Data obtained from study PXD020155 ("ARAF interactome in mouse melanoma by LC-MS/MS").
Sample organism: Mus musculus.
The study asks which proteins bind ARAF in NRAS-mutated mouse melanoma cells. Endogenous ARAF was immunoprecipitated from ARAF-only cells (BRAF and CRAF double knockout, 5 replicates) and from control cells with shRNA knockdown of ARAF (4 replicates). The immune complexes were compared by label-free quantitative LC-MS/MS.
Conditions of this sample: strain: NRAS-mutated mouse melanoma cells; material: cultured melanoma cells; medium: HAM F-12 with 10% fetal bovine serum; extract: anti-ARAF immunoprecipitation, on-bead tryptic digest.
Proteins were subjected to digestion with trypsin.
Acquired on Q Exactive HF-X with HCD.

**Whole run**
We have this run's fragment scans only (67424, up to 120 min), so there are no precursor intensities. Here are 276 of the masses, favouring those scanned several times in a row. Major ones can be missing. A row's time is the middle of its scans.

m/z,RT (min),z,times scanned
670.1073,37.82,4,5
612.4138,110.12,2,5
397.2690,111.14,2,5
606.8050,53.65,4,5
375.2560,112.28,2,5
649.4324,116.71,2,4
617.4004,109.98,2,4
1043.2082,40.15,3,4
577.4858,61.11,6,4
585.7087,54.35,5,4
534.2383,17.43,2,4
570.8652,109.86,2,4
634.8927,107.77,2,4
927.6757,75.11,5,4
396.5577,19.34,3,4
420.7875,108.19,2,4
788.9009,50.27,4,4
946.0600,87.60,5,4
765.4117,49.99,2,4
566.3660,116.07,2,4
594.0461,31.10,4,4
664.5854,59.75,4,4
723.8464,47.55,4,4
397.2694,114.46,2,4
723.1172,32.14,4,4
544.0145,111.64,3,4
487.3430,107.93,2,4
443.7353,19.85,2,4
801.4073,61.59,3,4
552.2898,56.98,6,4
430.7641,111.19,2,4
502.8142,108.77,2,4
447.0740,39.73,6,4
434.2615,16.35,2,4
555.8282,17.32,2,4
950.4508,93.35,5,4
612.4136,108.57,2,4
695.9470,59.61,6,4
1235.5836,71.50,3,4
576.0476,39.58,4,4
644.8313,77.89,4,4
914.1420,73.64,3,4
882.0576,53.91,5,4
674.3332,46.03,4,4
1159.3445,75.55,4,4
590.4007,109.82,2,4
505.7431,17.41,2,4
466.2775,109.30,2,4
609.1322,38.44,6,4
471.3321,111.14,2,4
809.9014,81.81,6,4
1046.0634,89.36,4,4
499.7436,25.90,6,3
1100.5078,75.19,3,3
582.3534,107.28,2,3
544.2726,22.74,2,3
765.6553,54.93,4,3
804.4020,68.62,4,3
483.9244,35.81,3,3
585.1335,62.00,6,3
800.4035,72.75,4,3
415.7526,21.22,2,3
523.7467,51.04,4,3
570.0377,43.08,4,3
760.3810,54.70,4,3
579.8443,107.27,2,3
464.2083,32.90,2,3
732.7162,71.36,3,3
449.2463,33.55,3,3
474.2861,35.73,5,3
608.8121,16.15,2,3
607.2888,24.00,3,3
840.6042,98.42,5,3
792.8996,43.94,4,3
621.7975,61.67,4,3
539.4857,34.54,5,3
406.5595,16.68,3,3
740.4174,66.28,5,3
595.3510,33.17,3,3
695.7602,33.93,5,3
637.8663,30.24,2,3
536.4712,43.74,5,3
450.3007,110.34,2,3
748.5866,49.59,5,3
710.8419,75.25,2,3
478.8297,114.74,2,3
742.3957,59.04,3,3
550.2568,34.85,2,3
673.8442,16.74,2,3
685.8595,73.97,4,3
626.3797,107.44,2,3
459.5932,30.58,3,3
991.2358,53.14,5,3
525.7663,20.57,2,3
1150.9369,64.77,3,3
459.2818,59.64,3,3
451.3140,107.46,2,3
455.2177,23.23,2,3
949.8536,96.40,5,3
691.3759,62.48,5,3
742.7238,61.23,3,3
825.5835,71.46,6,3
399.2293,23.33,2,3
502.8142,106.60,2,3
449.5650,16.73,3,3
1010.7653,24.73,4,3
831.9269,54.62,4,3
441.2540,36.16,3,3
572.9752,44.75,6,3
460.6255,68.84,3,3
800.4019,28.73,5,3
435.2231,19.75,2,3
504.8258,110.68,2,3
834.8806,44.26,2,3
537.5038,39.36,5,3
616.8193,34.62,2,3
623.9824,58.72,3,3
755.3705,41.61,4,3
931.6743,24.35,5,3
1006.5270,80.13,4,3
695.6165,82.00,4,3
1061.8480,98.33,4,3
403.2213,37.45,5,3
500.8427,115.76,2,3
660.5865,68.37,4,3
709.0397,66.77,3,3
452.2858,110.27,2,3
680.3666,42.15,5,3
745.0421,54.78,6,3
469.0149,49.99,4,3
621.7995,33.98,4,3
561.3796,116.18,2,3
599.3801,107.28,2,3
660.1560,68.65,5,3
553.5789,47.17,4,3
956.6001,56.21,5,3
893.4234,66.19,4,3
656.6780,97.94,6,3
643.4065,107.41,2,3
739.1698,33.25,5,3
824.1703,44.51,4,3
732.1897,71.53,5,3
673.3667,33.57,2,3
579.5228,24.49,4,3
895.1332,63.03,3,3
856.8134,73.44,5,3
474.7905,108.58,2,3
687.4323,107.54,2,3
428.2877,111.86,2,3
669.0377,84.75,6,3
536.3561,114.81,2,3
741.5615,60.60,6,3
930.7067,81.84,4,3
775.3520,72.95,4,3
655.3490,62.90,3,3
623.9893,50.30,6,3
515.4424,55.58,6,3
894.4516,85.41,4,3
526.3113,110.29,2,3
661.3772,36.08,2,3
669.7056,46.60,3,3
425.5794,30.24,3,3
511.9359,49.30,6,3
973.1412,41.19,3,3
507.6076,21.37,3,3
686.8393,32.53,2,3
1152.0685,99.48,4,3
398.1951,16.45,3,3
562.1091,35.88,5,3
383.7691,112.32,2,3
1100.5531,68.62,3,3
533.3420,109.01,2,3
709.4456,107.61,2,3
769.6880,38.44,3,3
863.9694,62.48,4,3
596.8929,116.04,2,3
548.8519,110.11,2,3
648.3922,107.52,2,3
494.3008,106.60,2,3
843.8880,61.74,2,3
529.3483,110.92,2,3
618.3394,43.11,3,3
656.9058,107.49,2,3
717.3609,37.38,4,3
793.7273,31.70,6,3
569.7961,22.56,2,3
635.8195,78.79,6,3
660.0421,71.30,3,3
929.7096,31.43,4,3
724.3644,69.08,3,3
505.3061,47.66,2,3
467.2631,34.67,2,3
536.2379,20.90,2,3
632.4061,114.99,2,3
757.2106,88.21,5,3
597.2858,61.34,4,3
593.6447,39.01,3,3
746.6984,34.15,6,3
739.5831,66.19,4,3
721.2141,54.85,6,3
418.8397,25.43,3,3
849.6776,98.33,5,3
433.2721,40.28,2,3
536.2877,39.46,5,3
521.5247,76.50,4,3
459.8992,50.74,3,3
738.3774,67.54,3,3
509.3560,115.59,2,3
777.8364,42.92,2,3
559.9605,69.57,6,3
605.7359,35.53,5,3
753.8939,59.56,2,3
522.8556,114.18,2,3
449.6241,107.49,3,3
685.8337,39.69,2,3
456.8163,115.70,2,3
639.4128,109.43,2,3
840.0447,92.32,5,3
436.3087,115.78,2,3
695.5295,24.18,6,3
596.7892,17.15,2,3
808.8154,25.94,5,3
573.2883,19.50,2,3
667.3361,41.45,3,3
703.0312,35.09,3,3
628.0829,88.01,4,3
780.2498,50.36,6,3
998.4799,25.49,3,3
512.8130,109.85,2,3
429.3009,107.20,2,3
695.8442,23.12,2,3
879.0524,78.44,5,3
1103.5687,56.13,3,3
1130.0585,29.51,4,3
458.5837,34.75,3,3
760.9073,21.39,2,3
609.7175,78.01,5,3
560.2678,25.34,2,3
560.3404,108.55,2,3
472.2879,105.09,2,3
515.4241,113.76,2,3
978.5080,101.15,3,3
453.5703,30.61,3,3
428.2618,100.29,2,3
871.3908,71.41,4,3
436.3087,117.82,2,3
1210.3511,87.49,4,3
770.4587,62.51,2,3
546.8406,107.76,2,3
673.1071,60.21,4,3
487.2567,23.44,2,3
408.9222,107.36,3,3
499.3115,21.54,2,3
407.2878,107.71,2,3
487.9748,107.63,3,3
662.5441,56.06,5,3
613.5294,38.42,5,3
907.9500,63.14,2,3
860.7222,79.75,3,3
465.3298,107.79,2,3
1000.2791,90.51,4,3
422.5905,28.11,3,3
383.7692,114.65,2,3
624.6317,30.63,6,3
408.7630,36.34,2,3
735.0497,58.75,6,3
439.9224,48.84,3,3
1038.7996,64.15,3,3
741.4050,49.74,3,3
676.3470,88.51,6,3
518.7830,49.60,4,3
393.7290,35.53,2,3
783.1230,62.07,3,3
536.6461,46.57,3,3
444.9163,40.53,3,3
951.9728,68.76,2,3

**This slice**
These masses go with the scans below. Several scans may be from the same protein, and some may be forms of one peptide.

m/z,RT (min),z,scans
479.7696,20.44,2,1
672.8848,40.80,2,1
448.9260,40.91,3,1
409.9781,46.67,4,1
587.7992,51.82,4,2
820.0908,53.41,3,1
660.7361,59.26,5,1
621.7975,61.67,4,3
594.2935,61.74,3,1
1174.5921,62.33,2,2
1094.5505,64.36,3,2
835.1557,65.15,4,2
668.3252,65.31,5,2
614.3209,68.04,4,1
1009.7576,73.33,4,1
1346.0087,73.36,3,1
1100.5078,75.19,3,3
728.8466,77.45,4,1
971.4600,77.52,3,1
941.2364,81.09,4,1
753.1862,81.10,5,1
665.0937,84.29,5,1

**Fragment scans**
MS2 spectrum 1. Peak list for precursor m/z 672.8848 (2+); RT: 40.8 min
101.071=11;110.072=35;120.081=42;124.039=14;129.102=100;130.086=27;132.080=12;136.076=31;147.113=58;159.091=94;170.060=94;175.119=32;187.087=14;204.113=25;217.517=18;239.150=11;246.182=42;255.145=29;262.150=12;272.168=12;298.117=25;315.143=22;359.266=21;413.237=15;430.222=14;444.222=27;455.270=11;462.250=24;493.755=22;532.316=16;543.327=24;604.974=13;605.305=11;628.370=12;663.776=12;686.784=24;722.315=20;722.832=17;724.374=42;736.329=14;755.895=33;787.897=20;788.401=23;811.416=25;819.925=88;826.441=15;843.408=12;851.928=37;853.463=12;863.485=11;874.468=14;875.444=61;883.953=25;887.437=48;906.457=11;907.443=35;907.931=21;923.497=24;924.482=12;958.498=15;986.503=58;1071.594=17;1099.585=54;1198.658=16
Ion assignments:
y1-H2O 129.102
y1 147.113
b9 986.503
b10 1099.585
b8 887.437
b7 724.374
y2 246.182
imm. Y 136.076
b8²⁺ 444.222
y1-NH3 130.086
b9²⁺ 493.755
y3 359.266
a10 1071.594
b11 1198.658
b2-NH3 239.150
b4 455.270
imm. Q 101.071
Peptide candidates:
#1 VRAQPGDYVLVK, probability 99%

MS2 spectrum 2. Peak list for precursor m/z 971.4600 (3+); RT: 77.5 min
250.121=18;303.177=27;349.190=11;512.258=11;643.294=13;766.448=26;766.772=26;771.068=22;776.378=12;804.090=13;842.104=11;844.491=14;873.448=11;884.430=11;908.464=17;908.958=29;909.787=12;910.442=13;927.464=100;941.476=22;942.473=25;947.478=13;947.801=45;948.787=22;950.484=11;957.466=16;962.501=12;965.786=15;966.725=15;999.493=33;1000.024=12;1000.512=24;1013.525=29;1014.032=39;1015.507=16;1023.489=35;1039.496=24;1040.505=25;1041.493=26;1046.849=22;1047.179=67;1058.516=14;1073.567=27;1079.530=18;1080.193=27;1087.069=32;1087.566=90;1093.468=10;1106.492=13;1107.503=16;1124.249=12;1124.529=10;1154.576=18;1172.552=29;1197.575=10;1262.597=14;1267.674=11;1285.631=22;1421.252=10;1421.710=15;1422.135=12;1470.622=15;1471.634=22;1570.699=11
Ion assignments: none made
Peptide candidates: none found

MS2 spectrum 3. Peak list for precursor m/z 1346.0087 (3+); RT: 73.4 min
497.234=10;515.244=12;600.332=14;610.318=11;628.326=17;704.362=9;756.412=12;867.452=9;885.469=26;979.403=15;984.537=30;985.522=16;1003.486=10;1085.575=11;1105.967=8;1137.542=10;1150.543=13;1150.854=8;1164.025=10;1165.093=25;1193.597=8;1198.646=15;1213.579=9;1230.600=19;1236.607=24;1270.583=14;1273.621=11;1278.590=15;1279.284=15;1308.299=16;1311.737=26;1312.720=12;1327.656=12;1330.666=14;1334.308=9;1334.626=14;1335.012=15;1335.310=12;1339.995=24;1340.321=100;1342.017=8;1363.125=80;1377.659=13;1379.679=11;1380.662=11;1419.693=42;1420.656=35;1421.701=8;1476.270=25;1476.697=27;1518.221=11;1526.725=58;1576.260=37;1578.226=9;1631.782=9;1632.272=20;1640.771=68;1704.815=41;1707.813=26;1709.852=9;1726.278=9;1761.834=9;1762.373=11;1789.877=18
Ion assignments:
precursor-NH3³⁺ 1340.321
y25²⁺ 1363.125
y30²⁺ 1640.771
y28²⁺ 1526.725
y26²⁺ 1419.693
y31²⁺ 1704.815
y29²⁺ 1576.260
b9 984.537
b12 1311.737
b8 885.469
y16 1707.813
b21²⁺ 1165.093
precursor-H2O³⁺ 1339.995
y30-NH3²⁺ 1632.272
y33²⁺ 1789.877
b6 628.326
y36³⁺ 1308.299
y12 1278.590
b11 1198.646
y35³⁺ 1279.284
a6 600.332
y24²⁺ 1334.626
y23²⁺ 1270.583
y13 1377.659
y11 1150.543
b7 756.412
b5 515.244
b10 1085.575
y28-NH3²⁺ 1518.221
b6-H2O 610.318
b25²⁺ 1379.679
b5-H2O 497.234
y10 1003.486
y21²⁺ 1164.025
b8-H2O 867.452
y7 704.362
y30-H2O²⁺ 1631.782
y22²⁺ 1213.579
Peptide candidates:
#1 LSEQGLKEVTLLGQNVNSFRDNSEVQFNNAGSANLSR, probability 99%

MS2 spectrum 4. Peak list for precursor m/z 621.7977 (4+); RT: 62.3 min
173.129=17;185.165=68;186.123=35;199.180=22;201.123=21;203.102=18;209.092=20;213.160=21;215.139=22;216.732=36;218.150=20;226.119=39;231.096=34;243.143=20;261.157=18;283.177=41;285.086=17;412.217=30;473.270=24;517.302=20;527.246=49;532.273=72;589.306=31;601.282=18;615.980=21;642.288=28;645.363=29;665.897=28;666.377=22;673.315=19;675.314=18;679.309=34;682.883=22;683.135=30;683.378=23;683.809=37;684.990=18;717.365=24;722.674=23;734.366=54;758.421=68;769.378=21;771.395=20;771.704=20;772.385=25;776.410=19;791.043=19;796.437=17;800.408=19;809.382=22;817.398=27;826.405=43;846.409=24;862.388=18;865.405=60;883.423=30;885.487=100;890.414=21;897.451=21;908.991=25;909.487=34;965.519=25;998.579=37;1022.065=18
Ion assignments:
y5 532.273
y6 645.363
y20³⁺ 722.674
y21³⁺ 771.704
y19³⁺ 684.990
Peptide candidates:
#1 NGFIQSLKDDPSQSANVLGEAQK and a calcium ion in place of two protons (+37.947 Da), position not fixed by the fragments, probability 40%
#2 something else, probability 60%

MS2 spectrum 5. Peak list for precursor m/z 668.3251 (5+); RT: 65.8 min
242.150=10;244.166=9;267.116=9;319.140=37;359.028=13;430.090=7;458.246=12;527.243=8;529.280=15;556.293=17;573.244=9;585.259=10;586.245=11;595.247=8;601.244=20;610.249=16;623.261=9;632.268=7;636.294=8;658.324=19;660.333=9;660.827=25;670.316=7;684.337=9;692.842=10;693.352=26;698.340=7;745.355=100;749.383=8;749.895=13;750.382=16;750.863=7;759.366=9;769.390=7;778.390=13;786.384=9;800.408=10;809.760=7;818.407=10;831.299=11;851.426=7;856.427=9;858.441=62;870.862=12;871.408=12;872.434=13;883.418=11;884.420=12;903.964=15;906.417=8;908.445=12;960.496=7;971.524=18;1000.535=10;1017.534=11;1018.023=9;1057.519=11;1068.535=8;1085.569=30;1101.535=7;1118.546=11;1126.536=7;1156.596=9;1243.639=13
Ion assignments: none made
Peptide candidates: no reliable match

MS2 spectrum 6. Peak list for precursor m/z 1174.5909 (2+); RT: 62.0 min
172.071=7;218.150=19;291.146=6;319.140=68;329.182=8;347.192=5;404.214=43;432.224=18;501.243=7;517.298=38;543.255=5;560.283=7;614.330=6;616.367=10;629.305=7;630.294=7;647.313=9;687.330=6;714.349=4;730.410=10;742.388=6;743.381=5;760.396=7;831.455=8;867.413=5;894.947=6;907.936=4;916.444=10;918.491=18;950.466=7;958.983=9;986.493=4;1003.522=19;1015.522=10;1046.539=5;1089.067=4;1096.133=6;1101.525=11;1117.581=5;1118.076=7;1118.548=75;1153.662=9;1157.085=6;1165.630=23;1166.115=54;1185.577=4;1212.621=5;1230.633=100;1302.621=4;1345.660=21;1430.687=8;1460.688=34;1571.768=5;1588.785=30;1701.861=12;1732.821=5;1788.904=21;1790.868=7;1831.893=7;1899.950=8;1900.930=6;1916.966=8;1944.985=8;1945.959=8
Ion assignments:
y12 1230.633
b10 1118.548
b3 319.140
y4 404.214
y5 517.298
y14 1460.688
y15 1588.785
y17 1788.904
y13 1345.660
y2 218.150
b9 1003.522
y9 918.491
b4 432.224
y16 1701.861
b21²⁺ 1101.525
b17²⁺ 916.444
y7 730.410
y19²⁺ 1015.522
y6 616.367
y18²⁺ 958.983
b6 647.313
y18 1916.966
y8 831.455
y18-NH3 1899.950
y3-H2O 329.182
b18 1944.985
b13 1430.687
b7 760.396
b17 1831.893
b6-NH3 630.294
b6-H2O 629.305
b2 172.071
b5 560.283
y21²⁺ isotope 1118.076
y18-NH3²⁺ 950.466
b7-H2O 742.388
a3 291.146
y17²⁺ 894.947
y10 1046.539
y3 347.192
b5-NH3 543.255
y15-NH3 1571.768
y12-H2O 1212.621
b7-NH3 743.381
b16 1732.821
y21²⁺ 1117.581
b12 1302.621
y20²⁺ 1089.067
b9-NH3 986.493
b17-NH3²⁺ 907.936
Peptide candidates:
#1 NGFIQSLKDDPSQSTNVLGEAK, probability 99%

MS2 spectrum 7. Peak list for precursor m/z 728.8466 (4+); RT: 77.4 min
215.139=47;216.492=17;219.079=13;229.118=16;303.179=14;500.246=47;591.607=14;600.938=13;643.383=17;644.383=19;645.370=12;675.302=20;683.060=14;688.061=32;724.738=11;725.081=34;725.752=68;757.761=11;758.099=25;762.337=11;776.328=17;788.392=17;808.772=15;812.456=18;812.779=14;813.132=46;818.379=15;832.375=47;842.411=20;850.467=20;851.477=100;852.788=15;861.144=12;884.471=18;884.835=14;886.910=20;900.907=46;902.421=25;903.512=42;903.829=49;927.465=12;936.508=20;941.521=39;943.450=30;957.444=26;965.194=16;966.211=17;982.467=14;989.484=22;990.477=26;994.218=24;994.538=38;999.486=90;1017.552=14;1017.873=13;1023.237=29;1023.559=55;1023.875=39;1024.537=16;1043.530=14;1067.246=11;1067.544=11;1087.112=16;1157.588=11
Ion assignments:
y8 999.486
b13²⁺ 832.375
y8²⁺ 500.246
b14²⁺ 900.907
b15²⁺ 957.444
y7 902.421
y5 675.302
y14²⁺ 884.471
y6 788.392
y2 303.179
y8-NH3 982.467
b14³⁺ 600.938
Peptide candidates:
#1 FNKEQQNAFYEILHLPNLNEEQR with a calcium ion in place of two protons (+37.947 Da); the site is not settled, probability 40%
#2 something else, probability 60%

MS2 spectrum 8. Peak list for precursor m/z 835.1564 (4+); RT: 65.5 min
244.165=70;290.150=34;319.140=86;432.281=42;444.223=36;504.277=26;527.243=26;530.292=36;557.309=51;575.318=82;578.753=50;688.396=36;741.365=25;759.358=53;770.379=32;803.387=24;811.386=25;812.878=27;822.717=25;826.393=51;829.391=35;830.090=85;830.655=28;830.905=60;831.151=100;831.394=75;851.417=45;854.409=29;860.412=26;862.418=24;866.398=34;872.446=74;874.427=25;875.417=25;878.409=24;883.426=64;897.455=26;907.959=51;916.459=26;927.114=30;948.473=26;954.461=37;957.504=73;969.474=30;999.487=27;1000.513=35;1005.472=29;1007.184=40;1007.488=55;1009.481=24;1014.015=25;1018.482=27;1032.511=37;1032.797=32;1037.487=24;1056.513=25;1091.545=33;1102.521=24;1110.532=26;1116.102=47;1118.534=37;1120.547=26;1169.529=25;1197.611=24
Ion assignments:
precursor-NH3⁴⁺ isotope 831.151
b3 319.140
y8 872.446
y2 244.165
precursor-NH3⁴⁺ 830.905
y7 759.358
y18²⁺ 954.461
b10 1118.534
y5 530.292
y27³⁺ 969.474
precursor-H2O⁴⁺ 830.655
y19²⁺ 1018.482
b24³⁺ 860.412
y21²⁺ 1110.532
y7-H2O 741.365
y16²⁺ 875.417
b23³⁺ 822.717
b22²⁺ 1169.529
b11-H2O 1197.611
y19-H2O²⁺ 1009.481
Peptide candidates:
#1 NGFIQSLKDDPSQSANVLGEAQKLNDSQAPK + a potassium ion in place of a proton (+37.956 Da) (site open), probability 40%
#2 something else, probability 60%

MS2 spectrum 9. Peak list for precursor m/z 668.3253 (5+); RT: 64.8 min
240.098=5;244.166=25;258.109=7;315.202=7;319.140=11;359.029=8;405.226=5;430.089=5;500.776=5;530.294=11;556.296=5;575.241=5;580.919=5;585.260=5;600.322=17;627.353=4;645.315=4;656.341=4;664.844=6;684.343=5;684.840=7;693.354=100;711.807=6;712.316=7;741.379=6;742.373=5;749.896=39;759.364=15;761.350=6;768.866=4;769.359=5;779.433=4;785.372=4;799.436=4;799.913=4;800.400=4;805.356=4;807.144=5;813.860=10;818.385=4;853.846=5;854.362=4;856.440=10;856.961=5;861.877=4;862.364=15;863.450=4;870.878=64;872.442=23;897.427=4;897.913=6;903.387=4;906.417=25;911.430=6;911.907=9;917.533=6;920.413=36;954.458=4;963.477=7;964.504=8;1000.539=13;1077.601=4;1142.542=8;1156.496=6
Ion assignments:
y13²⁺ 693.354
b16²⁺ 870.878
y14²⁺ 749.896
b17²⁺ 920.413
y2 244.166
y8 872.442
y11²⁺ 600.322
y7 759.364
b16-NH3²⁺ 862.364
y9 1000.539
y5 530.294
b3 319.140
b15²⁺ 813.860
b17-NH3²⁺ 911.907
y13-NH3²⁺ 684.840
int(GEA) 258.109
y3 315.202
y12²⁺ 664.844
b10 1156.496
y14-NH3²⁺ 741.379
y9²⁺ 500.776
y10-NH3²⁺ 556.296
y13-H2O²⁺ 684.343
int(PSQSAN) 585.260
int(GEA-H2O) 240.098
y15²⁺ 799.436
b16-H2O²⁺ 861.877
y6 645.315
Peptide candidates:
#1 NGFIQSLKDDPSQSANVLGEAQKLNDSQAPK with a calcium ion in place of two protons (+37.947 Da) (unlocalised), probability 90%

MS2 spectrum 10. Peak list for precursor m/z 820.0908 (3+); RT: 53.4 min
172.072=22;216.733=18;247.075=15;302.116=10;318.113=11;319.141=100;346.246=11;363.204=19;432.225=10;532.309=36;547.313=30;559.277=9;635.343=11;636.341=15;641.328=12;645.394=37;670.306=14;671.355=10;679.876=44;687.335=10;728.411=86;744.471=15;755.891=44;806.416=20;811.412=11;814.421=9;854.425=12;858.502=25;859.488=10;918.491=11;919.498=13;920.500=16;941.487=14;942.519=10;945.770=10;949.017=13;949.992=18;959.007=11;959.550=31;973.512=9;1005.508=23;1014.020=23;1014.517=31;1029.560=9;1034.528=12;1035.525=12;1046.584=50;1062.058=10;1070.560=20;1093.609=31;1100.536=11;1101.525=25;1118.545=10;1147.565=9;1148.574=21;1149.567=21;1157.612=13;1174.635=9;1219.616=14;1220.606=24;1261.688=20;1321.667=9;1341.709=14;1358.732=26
Ion assignments:
b3 319.141
y10 1046.584
y13²⁺ 679.876
y6 645.394
y5 532.309
y19²⁺ isotope 1014.517
y9 959.550
y13 1358.732
y8 858.502
y19-NH3²⁺ 1005.508
y19²⁺ 1014.020
b2 172.072
y12 1261.688
y20²⁺ 1070.560
y18²⁺ 949.992
y7 744.471
y18-NH3²⁺ 941.487
y13-NH3 1341.709
y11-NH3 1157.612
y3 346.246
b10 1100.536
y13-NH3²⁺ 671.355
b3-NH3 302.116
y20-NH3²⁺ 1062.058
b4 432.225
y9-NH3 942.519
y11 1174.635
precursor-NH3³⁺ 814.421
b22-H2O²⁺ 1147.565
y10-NH3 1029.560
Peptide candidates:
#1 NGFIQSLKD(-h2o)DPSQSTNVLGEAKK, probability 35%
#2 NGFIQSLKDD(-h2o)PSQSTNVLGEAKK, probability 35%
#3 NGFIQS(-h2o)LKDDPSQSTNVLGEAKK, probability 20%

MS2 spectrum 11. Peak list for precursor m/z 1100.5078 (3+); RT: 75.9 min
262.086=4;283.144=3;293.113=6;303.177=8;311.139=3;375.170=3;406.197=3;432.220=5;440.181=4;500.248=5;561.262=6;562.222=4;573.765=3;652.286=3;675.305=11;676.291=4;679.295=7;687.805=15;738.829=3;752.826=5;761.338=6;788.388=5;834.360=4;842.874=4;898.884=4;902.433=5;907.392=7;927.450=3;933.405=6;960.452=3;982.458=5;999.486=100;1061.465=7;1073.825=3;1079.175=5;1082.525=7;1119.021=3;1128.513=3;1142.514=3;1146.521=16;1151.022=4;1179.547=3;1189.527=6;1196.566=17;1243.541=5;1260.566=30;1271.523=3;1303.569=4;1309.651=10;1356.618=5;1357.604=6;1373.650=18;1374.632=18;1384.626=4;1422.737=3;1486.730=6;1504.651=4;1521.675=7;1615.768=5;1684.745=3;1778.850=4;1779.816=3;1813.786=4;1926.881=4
Ion assignments:
y8 999.486
y10 1260.566
y11 1373.650
y10-CH4SO 1196.566
y9 1146.521
b12²⁺ 687.805
y5 675.305
y11-CH4SO 1309.651
y2 303.177
b15²⁺ 907.392
b13 1521.675
b9 1061.465
b12-NH3²⁺ 679.295
y9-CH4SO 1082.525
y12 1486.730
int(YE) 293.113
b10 1189.527
y4 561.262
b8 933.405
b13²⁺ 761.338
y10-NH3 1243.541
y3 432.220
y8-NH3 982.458
y6 788.388
b13-NH3²⁺ 752.826
precursor-CH4SO³⁺ 1079.175
y8²⁺ 500.248
y7 902.433
y13 1615.768
b15-NH3²⁺ 898.884
b5 562.222
int(FYE) 440.181
b11 1303.569
b19²⁺ 1151.022
b14²⁺ 842.874
b16 1926.881
b15 1813.786
int(NM(ox)) 262.086
b14-NH3²⁺ 834.360
b13-NH3 1504.651
y14 1778.850
b11²⁺ 652.286
y9²⁺ 573.765
y9-H2O 1128.513
b14 1684.745
b19-NH3²⁺ 1142.514
int(YEI) 406.197
int(LNM(ox)) 375.170
y12-CH4SO 1422.737
int(FY) 311.139
int(FY-CO) 283.144
Peptide candidates:
#1 ADNNFNKEQQNAFYEILNM(ox)PNLNEEQR, probability 99%

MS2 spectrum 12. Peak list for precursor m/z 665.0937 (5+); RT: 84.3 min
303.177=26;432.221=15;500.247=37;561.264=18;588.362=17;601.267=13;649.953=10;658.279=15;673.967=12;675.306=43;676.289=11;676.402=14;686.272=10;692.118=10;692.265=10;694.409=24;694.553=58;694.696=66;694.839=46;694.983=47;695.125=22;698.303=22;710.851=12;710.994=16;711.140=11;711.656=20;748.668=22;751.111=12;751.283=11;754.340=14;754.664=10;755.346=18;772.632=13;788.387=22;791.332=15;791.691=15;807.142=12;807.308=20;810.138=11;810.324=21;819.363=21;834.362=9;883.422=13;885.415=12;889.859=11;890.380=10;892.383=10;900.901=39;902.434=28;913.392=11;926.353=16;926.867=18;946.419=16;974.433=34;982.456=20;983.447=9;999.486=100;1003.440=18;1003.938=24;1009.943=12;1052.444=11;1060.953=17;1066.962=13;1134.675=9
Compared with scan 11, this peptide measures about 21.93 Da heavier. Recurring here: scan 11's y2, y3, y4, y5, y6, y7, y8 and y8²⁺.
Ion assignments:
y8 999.486
y5 675.306
y14²⁺ 900.901
y8²⁺ 500.247
y15²⁺ 974.433
y7 902.434
y2 303.177
y6 788.387
y13²⁺ 819.363
y8-NH3 982.456
y4 561.264
y3 432.221
y5-NH3 658.279
y17²⁺ 1066.962
y7-NH3 885.415
y16²⁺ 1009.943
y14-NH3²⁺ 892.383
b14-NH3²⁺ 834.362
Peptide candidates:
#1 ADNNFNKEQQNAFYEILNMPNLNEEQR with a calcium ion in place of two protons (+37.947 Da); the site is not settled, probability 90%

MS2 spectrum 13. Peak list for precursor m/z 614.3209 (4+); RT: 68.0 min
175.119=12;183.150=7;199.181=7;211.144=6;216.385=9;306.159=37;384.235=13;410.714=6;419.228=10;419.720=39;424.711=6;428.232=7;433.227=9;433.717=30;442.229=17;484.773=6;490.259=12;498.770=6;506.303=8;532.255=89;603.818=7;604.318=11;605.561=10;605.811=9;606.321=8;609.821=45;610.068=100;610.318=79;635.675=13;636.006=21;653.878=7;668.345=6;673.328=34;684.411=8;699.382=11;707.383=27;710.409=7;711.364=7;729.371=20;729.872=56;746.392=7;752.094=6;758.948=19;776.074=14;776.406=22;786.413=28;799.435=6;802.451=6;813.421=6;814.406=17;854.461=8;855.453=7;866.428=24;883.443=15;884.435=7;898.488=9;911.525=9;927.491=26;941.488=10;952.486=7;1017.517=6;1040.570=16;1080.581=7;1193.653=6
Ion assignments:
precursor-NH3⁴⁺ 610.068
y4 532.255
precursor-NH3⁴⁺ isotope 610.318
y12²⁺ 729.872
precursor-H2O⁴⁺ 609.821
y2 306.159
y11²⁺ 673.328
b8-NH3²⁺ 433.717
y13²⁺ 786.413
b8-NH3 866.428
y20³⁺ isotope 776.406
b7-NH3 729.371
b8²⁺ 442.229
y20³⁺ 776.074
int(GGLR) 384.235
b9-NH3²⁺ 490.259
y1 175.119
b11-NH3²⁺ 604.318
b8-H2O²⁺ 433.227
b7 746.392
b11-H2O²⁺ 603.818
b12-NH3²⁺ 668.345
b9²⁺ 498.770
Peptide candidates:
#1 QGGLRFSHLLDQVSRIDPEMR, probability 90%

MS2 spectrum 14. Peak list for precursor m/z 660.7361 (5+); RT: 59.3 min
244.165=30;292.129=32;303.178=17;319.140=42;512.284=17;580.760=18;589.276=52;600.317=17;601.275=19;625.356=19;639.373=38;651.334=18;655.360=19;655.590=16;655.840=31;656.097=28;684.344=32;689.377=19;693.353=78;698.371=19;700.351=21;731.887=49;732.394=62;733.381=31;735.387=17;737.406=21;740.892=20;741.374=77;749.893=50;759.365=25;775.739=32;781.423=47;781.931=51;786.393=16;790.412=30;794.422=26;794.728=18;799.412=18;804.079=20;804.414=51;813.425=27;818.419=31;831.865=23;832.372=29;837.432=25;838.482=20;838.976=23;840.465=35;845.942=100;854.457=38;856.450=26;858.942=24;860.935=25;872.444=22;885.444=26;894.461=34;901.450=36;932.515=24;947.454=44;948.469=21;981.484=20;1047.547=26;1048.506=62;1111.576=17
Against scan 9, the neutral mass is about 37.95 Da lighter. Shared peaks include that scan's b3, y2, y7, y8, y11²⁺, y13²⁺ and y14²⁺.
Ion assignments:
y13²⁺ 693.353
y14-NH3²⁺ 741.374
y14²⁺ 749.893
b3 319.140
y13-H2O²⁺ 684.344
y12-H2O²⁺ 655.840
y2 244.165
y16²⁺ 856.450
y7 759.365
y8 872.444
y14-H2O²⁺ 740.892
y11²⁺ 600.317
y5-H2O 512.284
y10-NH3 1111.576
Peptide candidates:
#1 NGFIQSLKDDPSQSANVLGEAQKLNDSQAPK, probability 90%

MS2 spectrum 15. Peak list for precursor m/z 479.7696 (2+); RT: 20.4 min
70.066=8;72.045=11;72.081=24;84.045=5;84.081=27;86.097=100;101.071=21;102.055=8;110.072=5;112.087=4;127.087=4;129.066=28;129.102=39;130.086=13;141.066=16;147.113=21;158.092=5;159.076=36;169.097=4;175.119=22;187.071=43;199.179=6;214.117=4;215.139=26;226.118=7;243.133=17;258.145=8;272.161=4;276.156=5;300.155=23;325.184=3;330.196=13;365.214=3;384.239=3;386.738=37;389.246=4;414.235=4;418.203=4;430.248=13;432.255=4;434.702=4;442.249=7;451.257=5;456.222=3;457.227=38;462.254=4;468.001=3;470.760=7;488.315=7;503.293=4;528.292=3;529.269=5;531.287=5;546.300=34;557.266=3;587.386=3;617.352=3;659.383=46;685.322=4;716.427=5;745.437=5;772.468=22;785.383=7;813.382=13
Ion assignments:
imm. L/I 86.097
y5 659.383
b2 187.071
y1-H2O 129.102
y6²⁺ 386.738
a2 159.076
y4 546.300
imm. K-NH3 84.081
int(EI-CO) 215.139
b3 300.155
y6 772.468
y1 147.113
int(EI) 243.133
y1-NH3 130.086
y5²⁺ 330.196
imm. E 102.055
y2-H2O 258.145
y7-H2O²⁺ 442.249
precursor-H2O²⁺ 470.760
y4-NH3 529.269
y2 276.156
imm. E-H2O 84.045
y7²⁺ 451.257
a3 272.161
y3 432.255
imm. R-NH3 112.087
y4-H2O 528.292
Peptide candidates:
#1 GEILNREK, probability 99%

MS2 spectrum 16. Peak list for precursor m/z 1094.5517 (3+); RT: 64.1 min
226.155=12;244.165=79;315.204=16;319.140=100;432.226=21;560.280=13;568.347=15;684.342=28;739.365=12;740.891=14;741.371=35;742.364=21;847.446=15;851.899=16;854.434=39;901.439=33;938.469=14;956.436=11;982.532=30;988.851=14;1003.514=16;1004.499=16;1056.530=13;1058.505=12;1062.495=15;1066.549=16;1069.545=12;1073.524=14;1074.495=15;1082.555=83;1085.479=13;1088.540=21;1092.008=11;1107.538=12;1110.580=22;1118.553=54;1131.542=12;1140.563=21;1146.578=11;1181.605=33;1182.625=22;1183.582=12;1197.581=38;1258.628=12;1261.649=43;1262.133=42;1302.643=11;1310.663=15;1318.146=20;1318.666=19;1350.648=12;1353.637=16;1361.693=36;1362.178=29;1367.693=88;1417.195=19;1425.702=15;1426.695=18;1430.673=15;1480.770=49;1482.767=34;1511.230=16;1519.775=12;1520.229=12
Relative to scan 14, the neutral mass is about 18.01 Da lighter. Shared peaks include that scan's b3 and y2. Moved by the same mass, divided by the ion's charge: that scan's y8 to 854.434, y13²⁺ to 684.342, y14²⁺ to 740.891, y16²⁺ to 847.446.
Ion assignments:
b3 319.140
y13 1367.693
y21²⁺ 1082.555
y2 244.165
b10 1118.553
y14 1480.770
y24²⁺ 1261.649
b24-H2O²⁺ 1262.133
y8 854.434
y23²⁺ 1197.581
y26²⁺ 1361.693
y11 1181.605
b17²⁺ 901.439
y9 982.532
y13²⁺ 684.342
y10 1110.580
b4 432.226
precursor-H2O³⁺ 1088.540
y25²⁺ 1318.146
y27-NH3²⁺ 1417.195
b9 1003.514
y3 315.204
b16²⁺ 851.899
b29-NH3²⁺ 1511.230
y12 1310.663
y16²⁺ 847.446
b13 1430.673
y27²⁺ 1425.702
y14²⁺ 740.891
y30³⁺ 1056.530
b5 560.280
y2-H2O 226.155
y13-NH3 1350.648
y22-NH3²⁺ 1131.542
b12 1302.643
Peptide candidates:
#1 NGFIQSLKDDPSQSANVLGEAQKLND(-h2o)SQAPK, probability 55%
#2 NGFIQSLKDDPSQSANVLGEAQKLNDS(-h2o)QAPK, probability 30%
#3 something else, probability 15%

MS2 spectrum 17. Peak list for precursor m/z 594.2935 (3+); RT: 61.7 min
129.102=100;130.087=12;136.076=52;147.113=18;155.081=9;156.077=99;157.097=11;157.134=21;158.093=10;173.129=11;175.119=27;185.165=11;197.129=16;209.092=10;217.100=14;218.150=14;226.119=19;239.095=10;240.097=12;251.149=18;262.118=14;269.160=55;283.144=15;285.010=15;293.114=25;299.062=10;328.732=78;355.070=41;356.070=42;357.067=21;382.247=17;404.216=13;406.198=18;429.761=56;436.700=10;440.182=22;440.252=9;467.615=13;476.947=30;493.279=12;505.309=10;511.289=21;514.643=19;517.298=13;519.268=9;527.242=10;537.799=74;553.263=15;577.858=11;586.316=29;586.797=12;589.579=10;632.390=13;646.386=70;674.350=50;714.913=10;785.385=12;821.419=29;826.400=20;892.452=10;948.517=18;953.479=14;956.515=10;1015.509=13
Ion assignments:
y1 156.077
y2 269.160
imm. Y 136.076
y5 674.350
y6 821.419
int(FYE) 440.182
y4 511.289
int(YEI) 406.198
y2-H2O 251.149
y3 382.247
int(FYEI) 553.263
b2 262.118
y4-H2O 493.279
y7 892.452
b7-NH3²⁺ 436.700
Peptide candidates:
#1 FNKEQQNAFYEILH, probability 99%

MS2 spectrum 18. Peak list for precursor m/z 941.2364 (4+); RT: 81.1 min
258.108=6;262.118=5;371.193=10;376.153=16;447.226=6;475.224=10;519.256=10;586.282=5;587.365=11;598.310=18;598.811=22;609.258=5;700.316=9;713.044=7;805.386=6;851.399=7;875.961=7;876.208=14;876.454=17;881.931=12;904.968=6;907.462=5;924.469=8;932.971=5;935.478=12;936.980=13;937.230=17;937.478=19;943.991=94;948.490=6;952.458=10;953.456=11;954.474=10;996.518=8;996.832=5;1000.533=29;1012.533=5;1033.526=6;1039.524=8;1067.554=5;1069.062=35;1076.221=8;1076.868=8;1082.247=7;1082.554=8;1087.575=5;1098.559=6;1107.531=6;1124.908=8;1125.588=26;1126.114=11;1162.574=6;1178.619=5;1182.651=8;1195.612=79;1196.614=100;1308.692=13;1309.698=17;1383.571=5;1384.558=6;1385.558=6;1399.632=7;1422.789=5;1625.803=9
Ion assignments:
y16²⁺ 943.991
y18²⁺ 1069.062
y17²⁺ 1000.533
precursor-NH3⁴⁺ 2nd isotope 937.478
y29⁴⁺ 2nd isotope 876.454
precursor-NH3⁴⁺ isotope 937.230
y29⁴⁺ isotope 876.208
precursor-NH3⁴⁺ 936.980
b14²⁺ 881.931
y16-NH3²⁺ 935.478
b4 519.256
b11²⁺ 700.316
b13 1625.803
y28³⁺ 1124.908
y25³⁺ 996.518
y29⁴⁺ 875.961
y18³⁺ 713.044
b11 1399.632
b9 1107.531
b2 262.118
Peptide candidates:
#1 FNKEQQNAFYEILHLPNLNEEQRNGFIQSLK, probability 90%

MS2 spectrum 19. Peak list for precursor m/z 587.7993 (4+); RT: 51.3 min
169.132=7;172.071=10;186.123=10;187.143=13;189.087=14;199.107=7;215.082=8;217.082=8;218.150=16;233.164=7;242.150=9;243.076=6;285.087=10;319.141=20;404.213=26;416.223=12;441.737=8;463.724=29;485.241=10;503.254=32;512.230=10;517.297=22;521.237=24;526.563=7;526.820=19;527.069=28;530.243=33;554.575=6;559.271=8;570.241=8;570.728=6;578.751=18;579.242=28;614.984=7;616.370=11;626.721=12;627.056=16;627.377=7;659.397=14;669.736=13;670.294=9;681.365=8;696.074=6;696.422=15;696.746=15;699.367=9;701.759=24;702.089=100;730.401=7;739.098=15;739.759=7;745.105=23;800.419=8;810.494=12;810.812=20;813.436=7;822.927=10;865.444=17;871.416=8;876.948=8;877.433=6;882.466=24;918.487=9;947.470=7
Same neutral mass as scan 6, at another charge, but 11 min earlier. The peaks in common include scan 6's b2, b3, y2, y4, y5, y6, y7 and y9.
Ion assignments:
y4 404.213
y5 517.297
b3 319.141
y2 218.150
y6 616.370
b2 172.071
y9 918.487
y7 730.401
Peptide candidates:
#1 NGFIQSLKDDPSQSTNVLGEAK, probability 90%

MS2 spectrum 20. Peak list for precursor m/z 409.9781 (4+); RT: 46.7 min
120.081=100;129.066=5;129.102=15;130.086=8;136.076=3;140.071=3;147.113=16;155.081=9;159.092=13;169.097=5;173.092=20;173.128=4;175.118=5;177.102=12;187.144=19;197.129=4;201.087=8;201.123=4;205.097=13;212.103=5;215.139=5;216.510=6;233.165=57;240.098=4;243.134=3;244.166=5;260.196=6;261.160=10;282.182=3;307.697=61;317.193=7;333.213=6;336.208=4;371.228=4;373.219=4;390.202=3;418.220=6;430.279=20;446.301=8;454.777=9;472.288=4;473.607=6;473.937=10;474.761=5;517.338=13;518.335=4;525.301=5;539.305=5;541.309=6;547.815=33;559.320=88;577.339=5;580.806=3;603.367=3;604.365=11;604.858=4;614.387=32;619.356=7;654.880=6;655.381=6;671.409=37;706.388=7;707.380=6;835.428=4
Ion assignments:
y8²⁺ 547.815
a2 173.092
y1 147.113
y1-H2O 129.102
imm. W 159.092
y9²⁺ 604.365
y7²⁺ 454.777
y1-NH3 130.086
b2 201.087
y10²⁺ isotope 655.381
y10²⁺ 654.880
y2 260.196
y8-NH3²⁺ 539.305
y3-NH3 371.228
Peptide candidates:
#1 AEQTIWNRLHQLK, probability 99%
Likely interfering peptide: FIEIAAR [z=2] - y1 175.118, b2 261.160, y3 317.193, b3 390.202, y4 430.279, y5 559.320

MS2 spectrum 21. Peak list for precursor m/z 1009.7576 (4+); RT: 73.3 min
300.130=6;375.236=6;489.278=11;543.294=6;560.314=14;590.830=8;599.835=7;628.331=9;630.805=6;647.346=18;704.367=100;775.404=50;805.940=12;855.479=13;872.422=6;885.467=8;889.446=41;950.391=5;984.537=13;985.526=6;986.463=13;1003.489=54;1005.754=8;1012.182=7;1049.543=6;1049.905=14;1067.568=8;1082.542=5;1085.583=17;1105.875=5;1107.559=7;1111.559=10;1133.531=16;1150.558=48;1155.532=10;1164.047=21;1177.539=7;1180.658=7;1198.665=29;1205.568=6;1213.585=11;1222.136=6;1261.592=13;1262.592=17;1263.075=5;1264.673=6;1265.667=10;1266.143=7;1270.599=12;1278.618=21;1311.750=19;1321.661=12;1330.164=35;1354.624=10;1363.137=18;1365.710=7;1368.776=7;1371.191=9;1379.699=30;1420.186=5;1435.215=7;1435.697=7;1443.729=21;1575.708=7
Same neutral mass as scan 3, at another charge and at about the same time. Recurring here: that scan's y7, y10, y11, y12, y21²⁺, y22²⁺, y23²⁺ and y25²⁺.
Ion assignments:
y7 704.367
y10 1003.489
y8 775.404
y11 1150.558
y9 889.446
b24²⁺ 1330.164
b25²⁺ 1379.699
b11 1198.665
b26²⁺ 1443.729
y12 1278.618
y21²⁺ 1164.047
b12 1311.750
y25²⁺ 1363.137
y6 647.346
y12-NH3 isotope 1262.592
b10 1085.583
y11-NH3 1133.531
y5 560.314
b9 984.537
b16²⁺ 855.479
y10-NH3 986.463
y12-NH3 1261.592
b15²⁺ 805.940
b24-NH3²⁺ 1321.661
y23²⁺ 1270.599
y4 489.278
y22²⁺ 1213.585
y21-NH3²⁺ 1155.532
b30³⁺ 1111.559
y25-NH3²⁺ 1354.624
b25-NH3²⁺ 1371.191
b6 628.331
b11-H2O²⁺ 590.830
b8 885.467
b10-H2O 1067.568
b26-NH3²⁺ 1435.215
b11²⁺ 599.835
b11-H2O 1180.658
b13 1368.776
b10²⁺ 543.294
int(GQN) 300.130
y3 375.236
y9-NH3 872.422
y12-H2O²⁺ 630.805
b22²⁺ 1222.136
Peptide candidates:
#1 LSEQGLKEVTLLGQNVNSFRDNSEVQFNNAGSANLSR, probability 99%

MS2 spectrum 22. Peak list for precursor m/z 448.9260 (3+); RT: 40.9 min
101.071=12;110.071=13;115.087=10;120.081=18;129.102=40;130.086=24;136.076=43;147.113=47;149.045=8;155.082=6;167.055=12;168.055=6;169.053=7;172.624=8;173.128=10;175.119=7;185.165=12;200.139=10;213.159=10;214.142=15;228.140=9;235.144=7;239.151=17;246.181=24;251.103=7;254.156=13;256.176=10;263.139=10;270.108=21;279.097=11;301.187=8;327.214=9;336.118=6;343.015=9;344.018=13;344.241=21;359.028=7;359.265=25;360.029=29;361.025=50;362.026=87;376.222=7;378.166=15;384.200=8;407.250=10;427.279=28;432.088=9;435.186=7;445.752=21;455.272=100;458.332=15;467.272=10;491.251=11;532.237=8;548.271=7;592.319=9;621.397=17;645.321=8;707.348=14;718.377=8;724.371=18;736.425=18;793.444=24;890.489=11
The same neutral mass as scan 1, at another charge and at about the same time. The peaks in common include scan 1's b4, b7, y1, y2 and y3.
Ion assignments:
b4 455.272
y1 147.113
imm. Y 136.076
y1-H2O 129.102
a4 427.279
y3 359.265
y7 793.444
y2 246.181
y1-NH3 130.086
int(PGD) 270.108
y8²⁺ 445.752
b2-NH3²⁺ 120.081
b7 724.371
y6 736.425
b2-NH3 239.151
y5 621.397
y4 458.332
int(DYV) 378.166
b7-NH3 707.348
int(VL-CO) 185.165
imm. Q 101.071
int(DY) 279.097
y8 890.489
int(DYVL) 491.251
b2 256.176
int(YV) 263.139
int(VL) 213.159
b3 327.214
b6-NH3 592.319
b4²⁺ 228.140
int(PGDYVL) 645.321
int(PGDYV) 532.237
int(GDYV) 435.186
int(YV-CO) 235.144
int(DY-CO) 251.103
int(YVL) 376.222
int(GDY) 336.118
int(PG) 155.082
Peptide candidates:
#1 VRAQPGDYVLVK, probability 99%

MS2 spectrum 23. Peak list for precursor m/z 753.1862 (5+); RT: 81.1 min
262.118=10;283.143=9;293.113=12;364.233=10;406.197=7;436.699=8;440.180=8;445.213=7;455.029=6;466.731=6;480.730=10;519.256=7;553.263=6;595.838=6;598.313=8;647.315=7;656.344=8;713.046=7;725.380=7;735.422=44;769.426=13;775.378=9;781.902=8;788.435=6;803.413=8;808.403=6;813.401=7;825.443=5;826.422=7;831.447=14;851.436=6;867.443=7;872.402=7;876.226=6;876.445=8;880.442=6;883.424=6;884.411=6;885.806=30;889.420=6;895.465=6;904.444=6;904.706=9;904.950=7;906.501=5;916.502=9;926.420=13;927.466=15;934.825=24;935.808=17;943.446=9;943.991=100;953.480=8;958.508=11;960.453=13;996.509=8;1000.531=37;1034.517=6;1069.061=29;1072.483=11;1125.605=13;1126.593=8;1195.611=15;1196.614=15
Same neutral mass as scan 18, at another charge and at about the same time. Recurring here: that scan's b2, b4, y16²⁺, y17²⁺, y18²⁺, y18³⁺ and y25³⁺.
Ion assignments:
y16²⁺ 943.991
y17²⁺ 1000.531
y22³⁺ 885.806
y18²⁺ 1069.061
y23³⁺ 934.825
y21³⁺ 831.447
y19²⁺ 1125.605
b8 960.453
int(YE) 293.113
y24³⁺ 958.508
b8²⁺ 480.730
b2 262.118
int(ILH) 364.233
b6 775.378
y25³⁺ 996.509
y13²⁺ 781.902
int(FYE) 440.180
b7-NH3²⁺ 436.699
b5 647.315
int(YEI) 406.197
y18³⁺ 713.046
b13²⁺ 813.401
b7²⁺ 445.213
b7-NH3 872.402
b4 519.256
y20³⁺ 788.435
y10²⁺ 595.838
y15²⁺ 895.465
int(FYEI) 553.263
b7 889.420
y8 906.501
Peptide candidates:
#1 FNKEQQNAFYEILHLPNLNEEQRNGFIQSLK, probability 99%

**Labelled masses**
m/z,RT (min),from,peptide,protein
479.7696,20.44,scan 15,GEILNREK,Cdk5rap1
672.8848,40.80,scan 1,VRAQPGDYVLVK,Cdk5rap1
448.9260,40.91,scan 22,VRAQPGDYVLVK,Cdk5rap1
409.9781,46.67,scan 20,AEQTIWNRLHQLK,Cdk5rap1
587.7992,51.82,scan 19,NGFIQSLKDDPSQSTNVLGEAK,"spa of Staphylococcus aureus, a contaminant"
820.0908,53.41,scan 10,NGFIQSLKD(-h2o)DPSQSTNVLGEAKK (site uncertain),"spa of Staphylococcus aureus, a contaminant"
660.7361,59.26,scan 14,NGFIQSLKDDPSQSANVLGEAQKLNDSQAPK,"spa of Staphylococcus aureus, a contaminant"
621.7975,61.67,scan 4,NGFIQSLKDDPSQSANVLGEAQK with a calcium ion in place of two protons (+37.947 Da) (unlocalised) (only a guess),"spa of Staphylococcus aureus, a contaminant, if the peptide is right"
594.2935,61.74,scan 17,FNKEQQNAFYEILH,"spa of Staphylococcus aureus, a contaminant"
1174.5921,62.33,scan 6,NGFIQSLKDDPSQSTNVLGEAK,"spa of Staphylococcus aureus, a contaminant"
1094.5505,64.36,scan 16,NGFIQSLKDDPSQSANVLGEAQKLND(-h2o)SQAPK (site uncertain),"spa of Staphylococcus aureus, a contaminant"
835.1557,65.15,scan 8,NGFIQSLKDDPSQSANVLGEAQKLNDSQAPK with a potassium ion in place of a proton (+37.956 Da); the site is not settled (only a guess),"spa of Staphylococcus aureus, a contaminant, if the peptide is right"
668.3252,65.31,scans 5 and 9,"NGFIQSLKDDPSQSANVLGEAQKLNDSQAPK and a calcium ion in place of two protons (+37.947 Da), position not fixed by the fragments","spa of Staphylococcus aureus, a contaminant"
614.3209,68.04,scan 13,QGGLRFSHLLDQVSRIDPEMR,Cdk5rap1
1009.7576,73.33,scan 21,LSEQGLKEVTLLGQNVNSFRDNSEVQFNNAGSANLSR,Cdk5rap1
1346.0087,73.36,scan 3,LSEQGLKEVTLLGQNVNSFRDNSEVQFNNAGSANLSR,Cdk5rap1
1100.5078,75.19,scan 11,ADNNFNKEQQNAFYEILNM(ox)PNLNEEQR,"spa of Staphylococcus aureus, a contaminant"
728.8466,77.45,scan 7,FNKEQQNAFYEILHLPNLNEEQR + a calcium ion in place of two protons (+37.947 Da) (site open) (only a guess),"spa of Staphylococcus aureus, a contaminant, if the peptide is right"
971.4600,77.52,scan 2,unknown,-
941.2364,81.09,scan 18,FNKEQQNAFYEILHLPNLNEEQRNGFIQSLK,"spa of Staphylococcus aureus, a contaminant"
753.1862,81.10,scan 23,FNKEQQNAFYEILHLPNLNEEQRNGFIQSLK,"spa of Staphylococcus aureus, a contaminant"
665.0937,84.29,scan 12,"ADNNFNKEQQNAFYEILNMPNLNEEQR plus a calcium ion in place of two protons (+37.947 Da), site not determined","spa of Staphylococcus aureus, a contaminant"

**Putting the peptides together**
- Scans 1, 3, 13, 15, 20, 21 and 22: 5 peptides of Mitochondrial tRNA methylthiotransferase CDK5RAP1 (Cdk5rap1, Q8BTW8). These scans cover residues 150-162, 189-196, 288-324, 334-354 and 549-560 of its 588 residues.
- Scans 6, 9, 10, 11, 12, 14, 16, 17, 18, 19 and 23: 6 peptides of Immunoglobulin G-binding protein A (spa, P38507, Staphylococcus aureus), a common contaminant. These scans cover residues 62-92, 123-145, 154-180 and 216-246 of its 508 residues. Scans 4, 7 and 8 may belong here too.